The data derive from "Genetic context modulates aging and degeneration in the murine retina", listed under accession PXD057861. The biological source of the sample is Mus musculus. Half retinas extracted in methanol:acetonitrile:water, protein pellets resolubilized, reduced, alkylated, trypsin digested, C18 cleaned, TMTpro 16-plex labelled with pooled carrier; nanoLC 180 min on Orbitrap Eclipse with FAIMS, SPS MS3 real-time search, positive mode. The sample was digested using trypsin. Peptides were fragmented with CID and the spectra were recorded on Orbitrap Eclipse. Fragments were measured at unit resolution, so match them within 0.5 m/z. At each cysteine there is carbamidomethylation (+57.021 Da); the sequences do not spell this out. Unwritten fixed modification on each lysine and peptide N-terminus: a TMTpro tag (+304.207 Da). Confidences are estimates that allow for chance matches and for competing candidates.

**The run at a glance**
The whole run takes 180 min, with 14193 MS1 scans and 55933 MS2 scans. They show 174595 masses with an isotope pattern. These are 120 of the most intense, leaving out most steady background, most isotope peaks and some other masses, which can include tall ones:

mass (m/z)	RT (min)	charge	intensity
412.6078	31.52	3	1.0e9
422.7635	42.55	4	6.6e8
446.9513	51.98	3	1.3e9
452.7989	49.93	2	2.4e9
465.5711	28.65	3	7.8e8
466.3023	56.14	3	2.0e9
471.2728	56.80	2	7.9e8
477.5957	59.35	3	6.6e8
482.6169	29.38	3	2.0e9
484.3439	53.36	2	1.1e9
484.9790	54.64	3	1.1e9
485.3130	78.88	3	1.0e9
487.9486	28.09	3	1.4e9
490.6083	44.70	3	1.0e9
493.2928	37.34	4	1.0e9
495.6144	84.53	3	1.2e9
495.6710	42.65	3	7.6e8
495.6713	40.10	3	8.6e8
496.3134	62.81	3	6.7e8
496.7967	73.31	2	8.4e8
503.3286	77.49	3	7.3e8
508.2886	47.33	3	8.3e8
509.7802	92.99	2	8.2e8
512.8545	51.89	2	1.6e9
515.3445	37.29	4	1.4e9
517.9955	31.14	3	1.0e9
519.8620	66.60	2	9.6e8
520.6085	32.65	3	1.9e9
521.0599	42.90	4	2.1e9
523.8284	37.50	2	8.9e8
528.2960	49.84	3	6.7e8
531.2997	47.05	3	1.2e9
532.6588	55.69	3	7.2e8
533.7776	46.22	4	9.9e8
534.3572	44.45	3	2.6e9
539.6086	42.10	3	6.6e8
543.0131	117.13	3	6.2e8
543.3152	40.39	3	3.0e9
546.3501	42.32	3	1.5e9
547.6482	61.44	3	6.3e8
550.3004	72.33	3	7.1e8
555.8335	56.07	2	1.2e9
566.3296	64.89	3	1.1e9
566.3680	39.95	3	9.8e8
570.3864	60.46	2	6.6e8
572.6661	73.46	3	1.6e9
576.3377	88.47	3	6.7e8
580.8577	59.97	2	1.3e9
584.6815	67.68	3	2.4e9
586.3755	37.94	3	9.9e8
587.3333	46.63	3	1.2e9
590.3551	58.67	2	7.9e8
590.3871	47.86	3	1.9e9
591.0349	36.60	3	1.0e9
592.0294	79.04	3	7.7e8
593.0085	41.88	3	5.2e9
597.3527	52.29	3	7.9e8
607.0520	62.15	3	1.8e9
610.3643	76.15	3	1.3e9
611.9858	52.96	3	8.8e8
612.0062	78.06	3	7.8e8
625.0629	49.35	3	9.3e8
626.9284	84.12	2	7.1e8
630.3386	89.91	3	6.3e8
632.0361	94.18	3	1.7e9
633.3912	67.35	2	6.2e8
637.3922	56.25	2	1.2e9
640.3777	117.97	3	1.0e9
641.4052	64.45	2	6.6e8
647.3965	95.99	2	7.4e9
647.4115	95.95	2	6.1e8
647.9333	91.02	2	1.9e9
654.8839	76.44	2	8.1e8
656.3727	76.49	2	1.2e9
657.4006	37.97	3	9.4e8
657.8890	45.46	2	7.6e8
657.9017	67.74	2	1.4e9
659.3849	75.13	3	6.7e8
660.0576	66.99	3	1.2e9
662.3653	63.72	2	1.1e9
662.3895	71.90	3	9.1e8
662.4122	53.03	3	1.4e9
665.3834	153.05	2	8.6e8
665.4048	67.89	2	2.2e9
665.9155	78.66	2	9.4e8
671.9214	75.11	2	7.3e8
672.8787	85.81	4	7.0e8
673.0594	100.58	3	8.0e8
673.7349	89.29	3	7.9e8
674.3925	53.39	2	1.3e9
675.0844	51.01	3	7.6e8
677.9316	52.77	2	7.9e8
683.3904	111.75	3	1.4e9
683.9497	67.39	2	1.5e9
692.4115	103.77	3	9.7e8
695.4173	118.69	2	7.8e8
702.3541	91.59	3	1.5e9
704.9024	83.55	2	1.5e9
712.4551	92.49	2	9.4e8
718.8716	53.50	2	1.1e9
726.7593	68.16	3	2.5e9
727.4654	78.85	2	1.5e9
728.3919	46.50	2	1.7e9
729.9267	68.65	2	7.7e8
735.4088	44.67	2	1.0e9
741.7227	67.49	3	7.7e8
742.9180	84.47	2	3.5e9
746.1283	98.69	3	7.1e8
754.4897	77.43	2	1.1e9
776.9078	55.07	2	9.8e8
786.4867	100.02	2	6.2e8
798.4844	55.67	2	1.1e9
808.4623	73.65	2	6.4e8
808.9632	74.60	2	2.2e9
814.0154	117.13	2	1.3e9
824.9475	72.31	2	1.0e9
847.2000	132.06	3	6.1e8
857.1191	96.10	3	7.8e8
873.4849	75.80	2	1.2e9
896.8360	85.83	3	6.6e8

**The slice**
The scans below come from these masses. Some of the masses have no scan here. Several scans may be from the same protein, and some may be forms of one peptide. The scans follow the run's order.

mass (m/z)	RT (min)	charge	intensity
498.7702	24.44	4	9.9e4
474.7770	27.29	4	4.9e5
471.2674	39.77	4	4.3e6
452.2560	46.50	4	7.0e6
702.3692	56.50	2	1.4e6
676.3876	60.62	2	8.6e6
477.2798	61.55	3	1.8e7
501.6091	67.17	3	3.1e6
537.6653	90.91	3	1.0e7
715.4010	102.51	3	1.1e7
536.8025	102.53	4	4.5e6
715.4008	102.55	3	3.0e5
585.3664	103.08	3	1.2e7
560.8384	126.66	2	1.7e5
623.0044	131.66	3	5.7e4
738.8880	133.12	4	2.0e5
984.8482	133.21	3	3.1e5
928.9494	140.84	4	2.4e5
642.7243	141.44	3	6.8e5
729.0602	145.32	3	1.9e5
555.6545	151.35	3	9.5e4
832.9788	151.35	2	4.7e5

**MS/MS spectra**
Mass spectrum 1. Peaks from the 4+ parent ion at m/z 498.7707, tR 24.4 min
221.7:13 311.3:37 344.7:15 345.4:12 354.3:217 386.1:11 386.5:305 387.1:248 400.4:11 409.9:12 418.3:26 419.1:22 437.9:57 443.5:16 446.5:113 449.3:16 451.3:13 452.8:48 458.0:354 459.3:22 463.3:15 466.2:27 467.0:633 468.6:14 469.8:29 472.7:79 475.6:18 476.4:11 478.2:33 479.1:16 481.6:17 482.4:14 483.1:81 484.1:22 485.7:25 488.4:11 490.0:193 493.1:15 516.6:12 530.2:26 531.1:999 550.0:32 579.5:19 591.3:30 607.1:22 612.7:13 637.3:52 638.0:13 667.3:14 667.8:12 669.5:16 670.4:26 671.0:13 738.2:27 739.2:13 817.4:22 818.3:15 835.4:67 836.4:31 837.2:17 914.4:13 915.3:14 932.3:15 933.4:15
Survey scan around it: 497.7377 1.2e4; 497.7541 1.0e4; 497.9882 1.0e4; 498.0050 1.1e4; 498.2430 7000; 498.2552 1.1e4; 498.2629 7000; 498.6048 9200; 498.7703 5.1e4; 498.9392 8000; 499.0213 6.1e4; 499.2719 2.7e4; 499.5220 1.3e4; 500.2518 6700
Top candidate: HKGEPPTSSCQR (0.99)
What each peak is:
221.7 13 ?
311.3 37 ?
344.7 15 ?
345.4 12 ?
354.3 217 ?
386.1 11 ?
386.5 305 ?
387.1 248 ?
400.4 11 ?
409.9 12 ?
418.3 26 y7++
419.1 22 ?
437.9 57 b2++
443.5 16 ?
446.5 113 ?
449.3 16 ?
451.3 13 ?
452.8 48 ?
458.0 354 ?
459.3 22 ?
463.3 15 ?
466.2 27 ?
467.0 633 y8++
468.6 14 ?
469.8 29 ?
472.7 79 ?
475.6 18 ?
476.4 11 ?
478.2 33 ?
479.1 16 ?
481.6 17 ?
482.4 14 ?
483.1 81 ?
484.1 22 ?
485.7 25 ?
488.4 11 ?
490.0 193 ?
493.1 15 ?
516.6 12 ?
530.2 26 ?
531.1 999 y9++ or b4++
550.0 32 ?
579.5 19 ?
591.3 30 ?
607.1 22 ?
612.7 13 ?
637.3 52 y5
638.0 13 ?
667.3 14 ?
667.8 12 ?
669.5 16 ?
670.4 26 ?
671.0 13 ?
738.2 27 y6
739.2 13 y6 isotope
817.4 22 y7-H2O
818.3 15 y7-H2O isotope
835.4 67 y7
836.4 31 y7 isotope
837.2 17 ?
914.4 13 ?
915.3 14 ?
932.3 15 ?
933.4 15 ?

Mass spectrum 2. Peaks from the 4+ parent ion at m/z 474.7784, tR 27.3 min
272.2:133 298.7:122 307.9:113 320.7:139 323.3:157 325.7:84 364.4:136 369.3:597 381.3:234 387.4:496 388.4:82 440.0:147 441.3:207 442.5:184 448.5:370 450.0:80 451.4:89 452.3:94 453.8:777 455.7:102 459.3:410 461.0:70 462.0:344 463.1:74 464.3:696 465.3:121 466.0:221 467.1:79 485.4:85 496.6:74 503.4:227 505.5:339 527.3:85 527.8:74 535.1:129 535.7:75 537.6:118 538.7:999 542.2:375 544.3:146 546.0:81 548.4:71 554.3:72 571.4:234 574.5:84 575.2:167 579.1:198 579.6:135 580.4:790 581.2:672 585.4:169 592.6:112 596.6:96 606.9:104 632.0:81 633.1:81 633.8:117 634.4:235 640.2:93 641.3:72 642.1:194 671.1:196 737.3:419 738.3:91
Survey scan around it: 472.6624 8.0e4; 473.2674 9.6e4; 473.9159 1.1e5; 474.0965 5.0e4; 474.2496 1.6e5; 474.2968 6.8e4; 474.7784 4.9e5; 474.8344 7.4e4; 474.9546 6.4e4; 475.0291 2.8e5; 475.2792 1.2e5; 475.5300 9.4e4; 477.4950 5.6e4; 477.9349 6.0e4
Top candidate: HTALKPHACPR (0.99)
What each peak is:
272.2 133 y2
298.7 122 ?
307.9 113 b3++
320.7 139 y5++
323.3 157 ?
325.7 84 ?
364.4 136 b4++
369.3 597 y6++
381.3 234 ?
387.4 496 b5+++
388.4 82 ?
440.0 147 ?
441.3 207 ?
442.5 184 ?
448.5 370 ?
450.0 80 ?
451.4 89 ?
452.3 94 ?
453.8 777 ?
455.7 102 ?
459.3 410 ?
461.0 70 ?
462.0 344 ?
463.1 74 ?
464.3 696 ?
465.3 121 ?
466.0 221 ?
467.1 79 ?
485.4 85 ?
496.6 74 ?
503.4 227 y4
505.5 339 ?
527.3 85 ?
527.8 74 ?
535.1 129 ?
535.7 75 ?
537.6 118 ?
538.7 999 ?
542.2 375 ?
544.3 146 ?
546.0 81 ?
548.4 71 ?
554.3 72 ?
571.4 234 ?
574.5 84 ?
575.2 167 ?
579.1 198 ?
579.6 135 ?
580.4 790 b5++
581.2 672 ?
585.4 169 y7++
592.6 112 ?
596.6 96 ?
606.9 104 ?
632.0 81 ?
633.1 81 ?
633.8 117 ?
634.4 235 ?
640.2 93 ?
641.3 72 ?
642.1 194 y8++
671.1 196 ?
737.3 419 y6
738.3 91 y6 isotope

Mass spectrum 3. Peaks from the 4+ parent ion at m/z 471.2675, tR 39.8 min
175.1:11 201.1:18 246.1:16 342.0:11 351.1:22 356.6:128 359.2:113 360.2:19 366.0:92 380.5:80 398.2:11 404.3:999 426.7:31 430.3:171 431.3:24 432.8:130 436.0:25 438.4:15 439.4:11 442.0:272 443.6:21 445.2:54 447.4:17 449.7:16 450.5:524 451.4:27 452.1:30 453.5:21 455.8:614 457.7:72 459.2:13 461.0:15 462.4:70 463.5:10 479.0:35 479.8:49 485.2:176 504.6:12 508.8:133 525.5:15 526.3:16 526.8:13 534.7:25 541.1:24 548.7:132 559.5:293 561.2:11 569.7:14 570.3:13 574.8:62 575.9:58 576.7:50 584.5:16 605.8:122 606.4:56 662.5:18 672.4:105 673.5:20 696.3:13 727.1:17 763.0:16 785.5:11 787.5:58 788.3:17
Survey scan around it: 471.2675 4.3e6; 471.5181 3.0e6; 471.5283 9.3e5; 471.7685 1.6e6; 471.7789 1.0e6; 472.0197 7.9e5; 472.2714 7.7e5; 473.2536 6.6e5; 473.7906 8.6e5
Top candidate: RPVVTTHDLEAPSR (0.99)
What each peak is:
175.1 11 ?
201.1 18 ?
246.1 16 ?
342.0 11 ?
351.1 22 ?
356.6 128 ?
359.2 113 y3
360.2 19 y3 isotope
366.0 92 b7+++
380.5 80 ?
398.2 11 ?
404.3 999 b8+++
426.7 31 ?
430.3 171 y4
431.3 24 y4 isotope
432.8 130 ?
436.0 25 ?
438.4 15 ?
439.4 11 ?
442.0 272 b9+++
443.6 21 ?
445.2 54 ?
447.4 17 ?
449.7 16 ?
450.5 524 ?
451.4 27 ?
452.1 30 ?
453.5 21 ?
455.8 614 ?
457.7 72 ?
459.2 13 ?
461.0 15 ?
462.4 70 ?
463.5 10 ?
479.0 35 ?
479.8 49 b6++
485.2 176 b10+++
504.6 12 ?
508.8 133 b11+++
525.5 15 ?
526.3 16 ?
526.8 13 ?
534.7 25 ?
541.1 24 ?
548.7 132 b7++
559.5 293 y5
561.2 11 ?
569.7 14 ?
570.3 13 ?
574.8 62 ?
575.9 58 ?
576.7 50 ?
584.5 16 ?
605.8 122 b8++
606.4 56 ?
662.5 18 ?
672.4 105 y6
673.5 20 y6 isotope
696.3 13 ?
727.1 17 ?
763.0 16 ?
785.5 11 ?
787.5 58 y7
788.3 17 y7 isotope

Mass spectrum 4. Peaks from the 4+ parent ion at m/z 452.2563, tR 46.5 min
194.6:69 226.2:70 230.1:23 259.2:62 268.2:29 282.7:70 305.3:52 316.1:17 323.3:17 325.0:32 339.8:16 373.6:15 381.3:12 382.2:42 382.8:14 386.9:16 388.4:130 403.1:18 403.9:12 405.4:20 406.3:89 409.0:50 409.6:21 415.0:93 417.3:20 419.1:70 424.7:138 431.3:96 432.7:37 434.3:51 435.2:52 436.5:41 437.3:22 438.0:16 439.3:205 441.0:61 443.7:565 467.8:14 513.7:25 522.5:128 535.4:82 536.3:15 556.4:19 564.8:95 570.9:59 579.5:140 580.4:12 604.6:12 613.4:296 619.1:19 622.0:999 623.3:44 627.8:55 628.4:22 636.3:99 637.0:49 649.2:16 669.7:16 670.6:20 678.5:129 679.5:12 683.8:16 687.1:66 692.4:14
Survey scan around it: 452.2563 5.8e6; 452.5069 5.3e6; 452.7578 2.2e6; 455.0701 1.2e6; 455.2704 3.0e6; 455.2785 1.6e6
Top candidate: TENNDHINLK (0.99)
What each peak is:
194.6 69 ?
226.2 70 ?
230.1 23 ?
259.2 62 ?
268.2 29 ?
282.7 70 ?
305.3 52 ?
316.1 17 ?
323.3 17 ?
325.0 32 ?
339.8 16 ?
373.6 15 ?
381.3 12 ?
382.2 42 ?
382.8 14 ?
386.9 16 ?
388.4 130 ?
403.1 18 ?
403.9 12 ?
405.4 20 ?
406.3 89 b1
409.0 50 ?
409.6 21 ?
415.0 93 ?
417.3 20 ?
419.1 70 ?
424.7 138 y8+++
431.3 96 ?
432.7 37 ?
434.3 51 y1-NH3
435.2 52 ?
436.5 41 ?
437.3 22 ?
438.0 16 ?
439.3 205 ?
441.0 61 ?
443.7 565 ?
467.8 14 ?
513.7 25 ?
522.5 128 y6++
535.4 82 b2
536.3 15 b2 isotope
556.4 19 ?
564.8 95 b7++
570.9 59 ?
579.5 140 y7++
580.4 12 ?
604.6 12 ?
613.4 296 ?
619.1 19 ?
622.0 999 b8++
623.3 44 ?
627.8 55 ?
628.4 22 ?
636.3 99 y8++
637.0 49 ?
649.2 16 ?
669.7 16 ?
670.6 20 ?
678.5 129 y3 or b9++
679.5 12 ?
683.8 16 ?
687.1 66 ?
692.4 14 ?

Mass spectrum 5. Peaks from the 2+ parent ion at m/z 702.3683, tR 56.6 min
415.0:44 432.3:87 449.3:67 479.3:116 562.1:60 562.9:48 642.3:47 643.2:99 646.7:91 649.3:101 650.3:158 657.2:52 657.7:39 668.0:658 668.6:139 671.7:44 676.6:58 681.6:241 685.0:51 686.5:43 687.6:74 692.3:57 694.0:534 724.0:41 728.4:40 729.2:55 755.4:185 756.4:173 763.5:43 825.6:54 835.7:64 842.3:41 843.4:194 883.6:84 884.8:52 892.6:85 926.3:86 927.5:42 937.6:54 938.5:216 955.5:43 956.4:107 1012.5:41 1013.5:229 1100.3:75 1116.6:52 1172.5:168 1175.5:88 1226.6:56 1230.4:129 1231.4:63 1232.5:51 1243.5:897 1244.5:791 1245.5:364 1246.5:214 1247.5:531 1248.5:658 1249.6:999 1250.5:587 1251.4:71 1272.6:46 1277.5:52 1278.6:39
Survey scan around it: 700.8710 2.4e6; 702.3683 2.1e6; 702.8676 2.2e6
Top candidate: SSYISICNR (0.90)
What each peak is:
415.0 44 ?
432.3 87 y3-NH3
449.3 67 y3
479.3 116 b2
562.1 60 ?
562.9 48 ?
642.3 47 b3
643.2 99 ?
646.7 91 ?
649.3 101 y5
650.3 158 ?
657.2 52 ?
657.7 39 ?
668.0 658 ?
668.6 139 ?
671.7 44 ?
676.6 58 ?
681.6 241 ?
685.0 51 ?
686.5 43 ?
687.6 74 ?
692.3 57 ?
694.0 534 ?
724.0 41 ?
728.4 40 ?
729.2 55 ?
755.4 185 b4
756.4 173 ?
763.5 43 ?
825.6 54 ?
835.7 64 ?
842.3 41 b5
843.4 194 ?
883.6 84 ?
884.8 52 ?
892.6 85 ?
926.3 86 ?
927.5 42 ?
937.6 54 b6-H2O
938.5 216 ?
955.5 43 b6
956.4 107 ?
1012.5 41 y8
1013.5 229 ?
1100.3 75 ?
1116.6 52 ?
1172.5 168 ?
1175.5 88 ?
1226.6 56 ?
1230.4 129 ?
1231.4 63 ?
1232.5 51 ?
1243.5 897 ?
1244.5 791 ?
1245.5 364 ?
1246.5 214 ?
1247.5 531 ?
1248.5 658 ?
1249.6 999 ?
1250.5 587 ?
1251.4 71 ?
1272.6 46 ?
1277.5 52 ?
1278.6 39 ?

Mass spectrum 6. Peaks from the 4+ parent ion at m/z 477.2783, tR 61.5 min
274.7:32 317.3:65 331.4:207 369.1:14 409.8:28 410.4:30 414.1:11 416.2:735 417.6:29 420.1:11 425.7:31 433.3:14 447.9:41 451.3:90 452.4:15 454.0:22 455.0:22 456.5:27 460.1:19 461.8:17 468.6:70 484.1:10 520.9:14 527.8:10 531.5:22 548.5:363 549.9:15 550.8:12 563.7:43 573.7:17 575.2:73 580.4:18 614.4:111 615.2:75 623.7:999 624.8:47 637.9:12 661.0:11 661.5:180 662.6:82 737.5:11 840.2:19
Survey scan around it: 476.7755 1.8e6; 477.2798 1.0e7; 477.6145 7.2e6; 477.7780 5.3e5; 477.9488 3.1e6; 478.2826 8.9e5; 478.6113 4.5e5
Top candidate: QDLPSLDEKPR (0.99)
What each peak is:
274.7 32 ?
317.3 65 ?
331.4 207 b3++
369.1 14 ?
409.8 28 ?
410.4 30 ?
414.1 11 ?
416.2 735 y8+++
417.6 29 ?
420.1 11 ?
425.7 31 ?
433.3 14 ?
447.9 41 ?
451.3 90 ?
452.4 15 ?
454.0 22 ?
455.0 22 ?
456.5 27 ?
460.1 19 ?
461.8 17 ?
468.6 70 ?
484.1 10 ?
520.9 14 ?
527.8 10 ?
531.5 22 y6++
548.5 363 b2
549.9 15 ?
550.8 12 ?
563.7 43 ?
573.7 17 ?
575.2 73 y7++
580.4 18 ?
614.4 111 y8-H2O++
615.2 75 ?
623.7 999 y8++
624.8 47 ?
637.9 12 ?
661.0 11 ?
661.5 180 b3
662.6 82 b3 isotope
737.5 11 ?
840.2 19 ?

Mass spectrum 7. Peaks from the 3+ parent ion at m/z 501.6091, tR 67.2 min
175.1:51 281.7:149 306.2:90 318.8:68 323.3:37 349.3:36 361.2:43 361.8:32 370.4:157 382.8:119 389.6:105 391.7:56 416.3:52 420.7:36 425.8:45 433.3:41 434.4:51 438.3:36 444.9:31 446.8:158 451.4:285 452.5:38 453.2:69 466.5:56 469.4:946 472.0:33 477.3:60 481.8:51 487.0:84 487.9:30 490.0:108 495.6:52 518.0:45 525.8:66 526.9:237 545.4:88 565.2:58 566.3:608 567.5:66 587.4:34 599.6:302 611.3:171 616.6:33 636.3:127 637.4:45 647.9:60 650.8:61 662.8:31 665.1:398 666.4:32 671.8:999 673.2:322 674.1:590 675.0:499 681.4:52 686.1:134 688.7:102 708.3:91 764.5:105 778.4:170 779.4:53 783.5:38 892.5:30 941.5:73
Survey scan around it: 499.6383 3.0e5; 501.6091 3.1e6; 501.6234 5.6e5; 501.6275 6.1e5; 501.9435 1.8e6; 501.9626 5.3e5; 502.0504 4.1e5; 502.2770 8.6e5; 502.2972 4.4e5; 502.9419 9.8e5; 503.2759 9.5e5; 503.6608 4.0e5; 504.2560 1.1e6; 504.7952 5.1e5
Top candidate: TRYPDIFMR (0.98)
What each peak is:
175.1 51 y1
281.7 149 b2++
306.2 90 y2
318.8 68 ?
323.3 37 ?
349.3 36 ?
361.2 43 ?
361.8 32 ?
370.4 157 ?
382.8 119 ?
389.6 105 y6++
391.7 56 ?
416.3 52 ?
420.7 36 ?
425.8 45 ?
433.3 41 ?
434.4 51 ?
438.3 36 ?
444.9 31 ?
446.8 158 ?
451.4 285 ?
452.5 38 ?
453.2 69 y3
466.5 56 ?
469.4 946 b5++
472.0 33 ?
477.3 60 ?
481.8 51 ?
487.0 84 ?
487.9 30 ?
490.0 108 ?
495.6 52 ?
518.0 45 ?
525.8 66 b6++
526.9 237 ?
545.4 88 b2-NH3
565.2 58 ?
566.3 608 y4
567.5 66 ?
587.4 34 ?
599.6 302 b7++
611.3 171 ?
616.6 33 ?
636.3 127 ?
637.4 45 ?
647.9 60 ?
650.8 61 ?
662.8 31 ?
665.1 398 b8++
666.4 32 ?
671.8 999 ?
673.2 322 ?
674.1 590 ?
675.0 499 ?
681.4 52 y5
686.1 134 ?
688.7 102 ?
708.3 91 b3-NH3
764.5 105 ?
778.4 170 y6
779.4 53 y6 isotope
783.5 38 ?
892.5 30 ?
941.5 73 y7

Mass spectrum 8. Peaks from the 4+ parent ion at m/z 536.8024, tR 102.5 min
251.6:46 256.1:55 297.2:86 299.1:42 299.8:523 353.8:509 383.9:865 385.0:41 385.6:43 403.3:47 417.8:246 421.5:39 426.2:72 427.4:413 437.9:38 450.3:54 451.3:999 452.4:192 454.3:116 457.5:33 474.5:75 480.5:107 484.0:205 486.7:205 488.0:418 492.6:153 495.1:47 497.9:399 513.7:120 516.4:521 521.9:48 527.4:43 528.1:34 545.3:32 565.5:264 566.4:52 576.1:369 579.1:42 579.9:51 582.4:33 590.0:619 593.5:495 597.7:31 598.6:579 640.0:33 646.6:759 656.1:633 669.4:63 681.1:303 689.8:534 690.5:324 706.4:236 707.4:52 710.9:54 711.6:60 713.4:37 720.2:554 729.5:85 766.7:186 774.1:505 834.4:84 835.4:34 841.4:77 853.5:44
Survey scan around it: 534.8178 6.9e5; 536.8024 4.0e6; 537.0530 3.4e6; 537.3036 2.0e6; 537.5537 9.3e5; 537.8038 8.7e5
Top candidate: GCALQCAILSPAFK (0.99)
What each peak is:
251.6 46 ?
256.1 55 ?
297.2 86 b3++
299.1 42 ?
299.8 523 ?
353.8 509 ?
383.9 865 y4++
385.0 41 ?
385.6 43 ?
403.3 47 ?
417.8 246 b5++
421.5 39 ?
426.2 72 ?
427.4 413 y5++
437.9 38 ?
450.3 54 ?
451.3 999 y1
452.4 192 y1 isotope
454.3 116 ?
457.5 33 ?
474.5 75 ?
480.5 107 ?
484.0 205 y6++
486.7 205 ?
488.0 418 ?
492.6 153 ?
495.1 47 ?
497.9 399 ?
513.7 120 ?
516.4 521 ?
521.9 48 ?
527.4 43 ?
528.1 34 ?
545.3 32 ?
565.5 264 a3
566.4 52 ?
576.1 369 y8++
579.1 42 ?
579.9 51 ?
582.4 33 ?
590.0 619 b8++
593.5 495 b3
597.7 31 ?
598.6 579 y2
640.0 33 ?
646.6 759 b9++
656.1 633 y9++
669.4 63 y3
681.1 303 b10-H2O++
689.8 534 b10++
690.5 324 ?
706.4 236 b4
707.4 52 b4 isotope
710.9 54 ?
711.6 60 ?
713.4 37 ?
720.2 554 y10++
729.5 85 b11-H2O++
766.7 186 y4
774.1 505 b12++
834.4 84 b5
835.4 34 b5 isotope
841.4 77 ?
853.5 44 y5

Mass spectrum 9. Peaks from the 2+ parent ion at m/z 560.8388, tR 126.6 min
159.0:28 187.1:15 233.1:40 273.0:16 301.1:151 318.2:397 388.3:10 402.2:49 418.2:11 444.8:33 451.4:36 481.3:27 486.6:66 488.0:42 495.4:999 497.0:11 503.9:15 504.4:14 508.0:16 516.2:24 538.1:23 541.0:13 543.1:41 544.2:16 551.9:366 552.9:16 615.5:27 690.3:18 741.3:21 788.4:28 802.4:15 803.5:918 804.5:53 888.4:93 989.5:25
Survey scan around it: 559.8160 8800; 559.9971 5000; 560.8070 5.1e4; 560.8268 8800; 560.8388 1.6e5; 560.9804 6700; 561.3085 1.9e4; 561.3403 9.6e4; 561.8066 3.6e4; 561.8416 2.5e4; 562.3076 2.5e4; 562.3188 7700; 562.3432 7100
Top candidate: LTNGIWI (0.98)
What each peak is:
159.0 28 immonium W
187.1 15 ?
233.1 40 ?
273.0 16 ?
301.1 151 y2-NH3
318.2 397 y2
388.3 10 ?
402.2 49 ?
418.2 11 ?
444.8 33 ?
451.4 36 ?
481.3 27 ?
486.6 66 ?
488.0 42 ?
495.4 999 ?
497.0 11 ?
503.9 15 ?
504.4 14 ?
508.0 16 ?
516.2 24 ?
538.1 23 ?
541.0 13 ?
543.1 41 ?
544.2 16 ?
551.9 366 precursor-H2O++
552.9 16 ?
615.5 27 b3-H2O
690.3 18 ?
741.3 21 ?
788.4 28 ?
802.4 15 ?
803.5 918 b5
804.5 53 b5 isotope
888.4 93 ?
989.5 25 b6

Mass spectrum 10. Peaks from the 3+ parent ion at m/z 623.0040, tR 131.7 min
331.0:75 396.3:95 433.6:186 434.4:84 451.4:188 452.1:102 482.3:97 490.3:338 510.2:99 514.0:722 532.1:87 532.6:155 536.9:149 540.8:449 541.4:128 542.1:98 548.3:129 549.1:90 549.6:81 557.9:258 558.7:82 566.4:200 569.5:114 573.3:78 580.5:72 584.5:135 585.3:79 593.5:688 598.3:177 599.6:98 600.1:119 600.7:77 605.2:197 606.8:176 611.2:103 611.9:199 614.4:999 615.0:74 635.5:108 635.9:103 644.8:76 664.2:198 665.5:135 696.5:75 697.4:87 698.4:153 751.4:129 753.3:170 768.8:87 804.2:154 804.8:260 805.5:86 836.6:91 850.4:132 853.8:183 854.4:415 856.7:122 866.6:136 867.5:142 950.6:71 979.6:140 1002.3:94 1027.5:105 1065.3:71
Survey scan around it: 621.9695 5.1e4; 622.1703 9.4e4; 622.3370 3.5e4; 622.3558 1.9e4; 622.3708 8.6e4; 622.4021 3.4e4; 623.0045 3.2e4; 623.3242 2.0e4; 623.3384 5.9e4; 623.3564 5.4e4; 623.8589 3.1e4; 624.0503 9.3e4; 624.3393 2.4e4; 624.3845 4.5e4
Top candidate: SITFLCGDAGPLAVAA (0.90)
What each peak is:
331.0 75 y4
396.3 95 ?
433.6 186 ?
434.4 84 ?
451.4 188 ?
452.1 102 ?
482.3 97 ?
490.3 338 ?
510.2 99 ?
514.0 722 b6++
532.1 87 ?
532.6 155 ?
536.9 149 ?
540.8 449 ?
541.4 128 y6
542.1 98 ?
548.3 129 ?
549.1 90 ?
549.6 81 ?
557.9 258 ?
558.7 82 ?
566.4 200 ?
569.5 114 ?
573.3 78 ?
580.5 72 y7-H2O
584.5 135 ?
585.3 79 ?
593.5 688 ?
598.3 177 y7
599.6 98 ?
600.1 119 b8++
600.7 77 ?
605.2 197 ?
606.8 176 ?
611.2 103 ?
611.9 199 ?
614.4 999 ?
615.0 74 ?
635.5 108 b9++
635.9 103 ?
644.8 76 ?
664.2 198 b10++
665.5 135 ?
696.5 75 ?
697.4 87 ?
698.4 153 ?
751.4 129 ?
753.3 170 b4
768.8 87 ?
804.2 154 ?
804.8 260 ?
805.5 86 ?
836.6 91 ?
850.4 132 ?
853.8 183 ?
854.4 415 b14++
856.7 122 ?
866.6 136 b5
867.5 142 ?
950.6 71 ?
979.6 140 ?
1002.3 94 ?
1027.5 105 ?
1065.3 71 ?

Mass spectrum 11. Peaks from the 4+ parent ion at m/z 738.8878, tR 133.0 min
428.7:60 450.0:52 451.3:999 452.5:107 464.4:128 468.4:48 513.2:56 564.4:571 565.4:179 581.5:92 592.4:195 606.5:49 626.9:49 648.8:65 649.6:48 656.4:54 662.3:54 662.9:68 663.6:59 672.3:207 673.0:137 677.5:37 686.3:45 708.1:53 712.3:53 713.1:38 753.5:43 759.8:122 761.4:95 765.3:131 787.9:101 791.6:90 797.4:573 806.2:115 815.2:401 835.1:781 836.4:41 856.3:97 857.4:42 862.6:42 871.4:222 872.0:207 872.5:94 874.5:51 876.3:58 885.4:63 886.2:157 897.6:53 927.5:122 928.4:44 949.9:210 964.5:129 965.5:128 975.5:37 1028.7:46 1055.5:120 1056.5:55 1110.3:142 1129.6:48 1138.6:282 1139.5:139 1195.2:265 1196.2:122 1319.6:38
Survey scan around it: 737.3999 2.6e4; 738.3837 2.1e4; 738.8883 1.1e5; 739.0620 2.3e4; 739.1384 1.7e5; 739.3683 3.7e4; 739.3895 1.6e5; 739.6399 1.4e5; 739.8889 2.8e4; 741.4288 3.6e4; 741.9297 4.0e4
Top candidate: YLCDAQQCADVIWQYGLLK (0.99)
What each peak is:
428.7 60 ?
450.0 52 ?
451.3 999 y1
452.5 107 y1 isotope
464.4 128 b5++
468.4 48 b1
513.2 56 ?
564.4 571 y2
565.4 179 y2 isotope
581.5 92 b2
592.4 195 b7++
606.5 49 y7++
626.9 49 ?
648.8 65 ?
649.6 48 ?
656.4 54 ?
662.3 54 ?
662.9 68 ?
663.6 59 ?
672.3 207 ?
673.0 137 ?
677.5 37 y3
686.3 45 ?
708.1 53 ?
712.3 53 ?
713.1 38 ?
753.5 43 ?
759.8 122 ?
761.4 95 ?
765.3 131 b10++
787.9 101 ?
791.6 90 ?
797.4 573 ?
806.2 115 ?
815.2 401 b11++
835.1 781 ?
836.4 41 ?
856.3 97 b4
857.4 42 b4 isotope
862.6 42 ?
871.4 222 b12++
872.0 207 ?
872.5 94 ?
874.5 51 ?
876.3 58 ?
885.4 63 y12++
886.2 157 ?
897.6 53 y5
927.5 122 b5
928.4 44 b5 isotope
949.9 210 y13++
964.5 129 b13++
965.5 128 ?
975.5 37 ?
1028.7 46 b14++
1055.5 120 b6
1056.5 55 b6 isotope
1110.3 142 b15++
1129.6 48 b16-H2O++
1138.6 282 b16++
1139.5 139 ?
1195.2 265 b17++
1196.2 122 ?
1319.6 38 ?

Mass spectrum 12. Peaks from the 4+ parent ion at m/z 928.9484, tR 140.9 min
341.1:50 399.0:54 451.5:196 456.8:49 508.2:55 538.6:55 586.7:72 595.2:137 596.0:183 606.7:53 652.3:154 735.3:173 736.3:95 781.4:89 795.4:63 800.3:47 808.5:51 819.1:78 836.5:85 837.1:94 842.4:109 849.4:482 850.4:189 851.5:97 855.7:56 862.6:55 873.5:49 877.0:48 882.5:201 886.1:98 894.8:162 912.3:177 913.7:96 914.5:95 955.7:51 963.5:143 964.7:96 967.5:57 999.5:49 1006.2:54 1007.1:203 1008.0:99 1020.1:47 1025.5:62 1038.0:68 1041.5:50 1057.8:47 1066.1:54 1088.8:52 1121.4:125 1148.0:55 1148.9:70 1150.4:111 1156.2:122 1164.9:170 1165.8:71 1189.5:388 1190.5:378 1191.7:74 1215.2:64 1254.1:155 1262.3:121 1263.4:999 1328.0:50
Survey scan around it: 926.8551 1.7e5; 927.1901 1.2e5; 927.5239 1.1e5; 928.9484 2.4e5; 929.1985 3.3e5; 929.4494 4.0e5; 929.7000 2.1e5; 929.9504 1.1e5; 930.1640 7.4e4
Top candidate: GMLENPNEPVSDLSYFDCIESVMENSK (0.99)
What each peak is:
341.1 50 ?
399.0 54 ?
451.5 196 ?
456.8 49 y5++
508.2 55 ?
538.6 55 ?
586.7 72 ?
595.2 137 b8++
596.0 183 ?
606.7 53 ?
652.3 154 y3
735.3 173 b4
736.3 95 b4 isotope
781.4 89 y4
795.4 63 ?
800.3 47 ?
808.5 51 y11++
819.1 78 ?
836.5 85 ?
837.1 94 ?
842.4 109 ?
849.4 482 b5
850.4 189 b5 isotope
851.5 97 ?
855.7 56 ?
862.6 55 ?
873.5 49 ?
877.0 48 ?
882.5 201 ?
886.1 98 ?
894.8 162 b14++
912.3 177 y5
913.7 96 ?
914.5 95 ?
955.7 51 ?
963.5 143 y13++
964.7 96 ?
967.5 57 ?
999.5 49 ?
1006.2 54 ?
1007.1 203 y14++
1008.0 99 ?
1020.1 47 ?
1025.5 62 ?
1038.0 68 ?
1041.5 50 ?
1057.8 47 ?
1066.1 54 ?
1088.8 52 ?
1121.4 125 y16++
1148.0 55 ?
1148.9 70 ?
1150.4 111 ?
1156.2 122 ?
1164.9 170 y17++
1165.8 71 ?
1189.5 388 b8
1190.5 378 ?
1191.7 74 ?
1215.2 64 ?
1254.1 155 ?
1262.3 121 ?
1263.4 999 ?
1328.0 50 ?

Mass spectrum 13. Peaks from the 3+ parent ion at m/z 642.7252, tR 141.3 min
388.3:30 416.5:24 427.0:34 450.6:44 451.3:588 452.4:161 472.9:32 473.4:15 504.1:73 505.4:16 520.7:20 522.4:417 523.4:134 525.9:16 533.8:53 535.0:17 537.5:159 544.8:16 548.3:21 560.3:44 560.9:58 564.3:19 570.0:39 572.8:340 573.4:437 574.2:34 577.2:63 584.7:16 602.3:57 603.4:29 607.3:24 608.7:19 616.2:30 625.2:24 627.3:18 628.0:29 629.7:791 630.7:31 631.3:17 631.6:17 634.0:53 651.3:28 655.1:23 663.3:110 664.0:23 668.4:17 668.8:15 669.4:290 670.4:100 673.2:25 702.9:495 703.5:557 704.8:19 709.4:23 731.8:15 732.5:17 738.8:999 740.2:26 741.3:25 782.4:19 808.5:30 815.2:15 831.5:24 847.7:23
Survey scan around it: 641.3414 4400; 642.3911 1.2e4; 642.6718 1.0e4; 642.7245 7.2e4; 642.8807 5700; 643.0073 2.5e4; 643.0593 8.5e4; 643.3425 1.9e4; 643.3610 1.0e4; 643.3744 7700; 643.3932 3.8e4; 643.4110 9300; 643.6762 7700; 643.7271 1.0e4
Top candidate: AQLDVLEALFAK (0.99)
What each peak is:
388.3 30 ?
416.5 24 ?
427.0 34 ?
450.6 44 ?
451.3 588 y1
452.4 161 y1 isotope
472.9 32 ?
473.4 15 ?
504.1 73 ?
505.4 16 ?
520.7 20 ?
522.4 417 y2
523.4 134 y2 isotope
525.9 16 ?
533.8 53 ?
535.0 17 ?
537.5 159 b7++
544.8 16 ?
548.3 21 ?
560.3 44 ?
560.9 58 ?
564.3 19 ?
570.0 39 ?
572.8 340 b8++
573.4 437 ?
574.2 34 ?
577.2 63 ?
584.7 16 ?
602.3 57 ?
603.4 29 ?
607.3 24 ?
608.7 19 ?
616.2 30 ?
625.2 24 ?
627.3 18 ?
628.0 29 ?
629.7 791 b9++
630.7 31 ?
631.3 17 ?
631.6 17 ?
634.0 53 ?
651.3 28 ?
655.1 23 ?
663.3 110 ?
664.0 23 ?
668.4 17 ?
668.8 15 ?
669.4 290 y3
670.4 100 y3 isotope
673.2 25 ?
702.9 495 b10++
703.5 557 ?
704.8 19 ?
709.4 23 ?
731.8 15 ?
732.5 17 ?
738.8 999 b11++
740.2 26 ?
741.3 25 ?
782.4 19 ?
808.5 30 ?
815.2 15 ?
831.5 24 b5
847.7 23 ?

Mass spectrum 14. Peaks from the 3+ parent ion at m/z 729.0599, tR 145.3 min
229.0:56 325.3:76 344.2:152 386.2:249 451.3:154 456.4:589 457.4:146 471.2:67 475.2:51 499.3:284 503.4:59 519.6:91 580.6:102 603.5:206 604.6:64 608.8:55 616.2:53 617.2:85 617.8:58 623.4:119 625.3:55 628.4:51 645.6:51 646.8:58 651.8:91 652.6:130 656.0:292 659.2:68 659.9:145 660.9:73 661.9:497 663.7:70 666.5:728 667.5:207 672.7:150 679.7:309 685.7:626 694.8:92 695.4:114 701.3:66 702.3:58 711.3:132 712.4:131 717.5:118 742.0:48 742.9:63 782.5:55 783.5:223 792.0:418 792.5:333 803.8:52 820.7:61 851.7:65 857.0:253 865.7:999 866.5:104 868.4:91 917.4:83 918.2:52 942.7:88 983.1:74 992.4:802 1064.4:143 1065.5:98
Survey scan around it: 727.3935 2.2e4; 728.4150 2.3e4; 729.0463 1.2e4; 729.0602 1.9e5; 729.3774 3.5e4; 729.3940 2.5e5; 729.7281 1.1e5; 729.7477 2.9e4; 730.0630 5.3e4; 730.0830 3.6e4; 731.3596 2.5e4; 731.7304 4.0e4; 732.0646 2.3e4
Top candidate: TLFPGQGNNSYVFPGVAL (0.90)
What each peak is:
229.0 56 ?
325.3 76 ?
344.2 152 ?
386.2 249 ?
451.3 154 ?
456.4 589 y5
457.4 146 y5 isotope
471.2 67 ?
475.2 51 ?
499.3 284 ?
503.4 59 ?
519.6 91 b2
580.6 102 ?
603.5 206 y6
604.6 64 y6 isotope
608.8 55 ?
616.2 53 ?
617.2 85 ?
617.8 58 ?
623.4 119 ?
625.3 55 ?
628.4 51 ?
645.6 51 ?
646.8 58 ?
651.8 91 ?
652.6 130 ?
656.0 292 ?
659.2 68 ?
659.9 145 ?
660.9 73 ?
661.9 497 ?
663.7 70 ?
666.5 728 b3
667.5 207 b3 isotope
672.7 150 ?
679.7 309 ?
685.7 626 ?
694.8 92 ?
695.4 114 ?
701.3 66 ?
702.3 58 ?
711.3 132 ?
712.4 131 ?
717.5 118 ?
742.0 48 ?
742.9 63 ?
782.5 55 ?
783.5 223 ?
792.0 418 b12++
792.5 333 ?
803.8 52 ?
820.7 61 b5
851.7 65 ?
857.0 253 ?
865.7 999 y8 or b13++
866.5 104 ?
868.4 91 ?
917.4 83 ?
918.2 52 ?
942.7 88 b15++
983.1 74 b16-H2O++
992.4 802 b16++
1064.4 143 ?
1065.5 98 ?

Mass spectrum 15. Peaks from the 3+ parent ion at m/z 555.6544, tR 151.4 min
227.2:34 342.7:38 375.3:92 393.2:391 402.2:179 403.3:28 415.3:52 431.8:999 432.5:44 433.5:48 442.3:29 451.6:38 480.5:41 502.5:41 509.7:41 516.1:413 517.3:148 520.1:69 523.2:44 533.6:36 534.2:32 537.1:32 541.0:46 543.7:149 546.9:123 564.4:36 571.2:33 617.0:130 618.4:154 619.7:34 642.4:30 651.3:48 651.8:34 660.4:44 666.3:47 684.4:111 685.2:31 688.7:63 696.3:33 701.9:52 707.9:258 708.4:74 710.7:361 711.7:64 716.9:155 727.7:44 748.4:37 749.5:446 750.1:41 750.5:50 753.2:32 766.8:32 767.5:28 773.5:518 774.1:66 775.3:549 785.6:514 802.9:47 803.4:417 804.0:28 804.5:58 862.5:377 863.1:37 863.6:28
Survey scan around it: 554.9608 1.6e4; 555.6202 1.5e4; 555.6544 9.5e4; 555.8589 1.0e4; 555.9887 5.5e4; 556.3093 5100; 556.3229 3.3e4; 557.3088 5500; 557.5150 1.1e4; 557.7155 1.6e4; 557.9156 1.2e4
Top candidate: LAEMLPSVSSILT (0.99)
What each peak is:
227.2 34 ?
342.7 38 ?
375.3 92 b4++
393.2 391 ?
402.2 179 ?
403.3 28 ?
415.3 52 ?
431.8 999 b5++
432.5 44 ?
433.5 48 ?
442.3 29 ?
451.6 38 ?
480.5 41 ?
502.5 41 ?
509.7 41 ?
516.1 413 ?
517.3 148 ?
520.1 69 ?
523.2 44 ?
533.6 36 ?
534.2 32 ?
537.1 32 ?
541.0 46 ?
543.7 149 ?
546.9 123 ?
564.4 36 ?
571.2 33 ?
617.0 130 b9++
618.4 154 b3
619.7 34 ?
642.4 30 ?
651.3 48 ?
651.8 34 ?
660.4 44 b10++
666.3 47 ?
684.4 111 ?
685.2 31 ?
688.7 63 ?
696.3 33 ?
701.9 52 ?
707.9 258 b11-H2O++
708.4 74 ?
710.7 361 ?
711.7 64 ?
716.9 155 b11++
727.7 44 ?
748.4 37 ?
749.5 446 b4
750.1 41 ?
750.5 50 ?
753.2 32 ?
766.8 32 ?
767.5 28 ?
773.5 518 b12++
774.1 66 ?
775.3 549 ?
785.6 514 ?
802.9 47 ?
803.4 417 y8
804.0 28 ?
804.5 58 ?
862.5 377 b5
863.1 37 ?
863.6 28 ?

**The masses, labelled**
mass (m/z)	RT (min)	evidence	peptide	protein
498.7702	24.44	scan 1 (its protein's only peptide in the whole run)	HKGEPPTSSCQR	Gpatch8 (rests on one peptide)
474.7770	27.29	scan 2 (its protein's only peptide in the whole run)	HTALKPHACPR	Fiz1 (rests on one peptide)
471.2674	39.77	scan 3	RPVVTTHDLEAPSR	Map1s
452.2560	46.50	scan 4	TENNDHINLK	Sumo2
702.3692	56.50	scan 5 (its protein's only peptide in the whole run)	SSYISICNR	Gfra2 (rests on one peptide)
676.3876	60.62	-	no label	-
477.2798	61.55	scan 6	QDLPSLDEKPR	Hspa4l
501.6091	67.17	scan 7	TRYPDIFMR	Otx2 (or a close relative)
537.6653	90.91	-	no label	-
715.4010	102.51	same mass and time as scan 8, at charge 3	GCALQCAILSPAFK	Hspa4l (or a close relative)
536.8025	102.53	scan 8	GCALQCAILSPAFK	Hspa4l (or a close relative)
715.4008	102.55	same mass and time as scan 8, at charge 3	GCALQCAILSPAFK	Hspa4l (or a close relative)
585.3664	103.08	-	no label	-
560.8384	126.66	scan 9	LTNGIWI	Ap2b1
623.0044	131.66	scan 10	SITFLCGDAGPLAVAA	Lancl1
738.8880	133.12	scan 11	YLCDAQQCADVIWQYGLLK	Lancl1
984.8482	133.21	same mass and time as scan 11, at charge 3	YLCDAQQCADVIWQYGLLK	Lancl1
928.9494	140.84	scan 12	GMLENPNEPVSDLSYFDCIESVMENSK	Tln2
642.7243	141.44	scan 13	AQLDVLEALFAK	Otx2
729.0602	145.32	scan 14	TLFPGQGNNSYVFPGVAL	Me1
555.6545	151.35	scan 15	LAEMLPSVSSILT	Rabggta
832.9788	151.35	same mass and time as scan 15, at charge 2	LAEMLPSVSSILT	Rabggta

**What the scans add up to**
- Scans 6 and 8: 2 peptides of Heat shock 70 kDa protein 4L (Hspa4l, P48722). These scans cover residues 186-196 and 375-388 of its 838 residues. 1 of the peptides could also come from a close relative.
- Scans 7 and 13: 2 peptides of Homeobox protein OTX2 (Otx2, P80206). These scans cover residues 48-68 of its 289 residues. 1 of the peptides could also come from a close relative.
- Scans 10 and 11: 2 peptides of Glutathione S-transferase LANCL1 (Lancl1, O89112). These scans cover residues 103-118 and 298-316 of its 399 residues.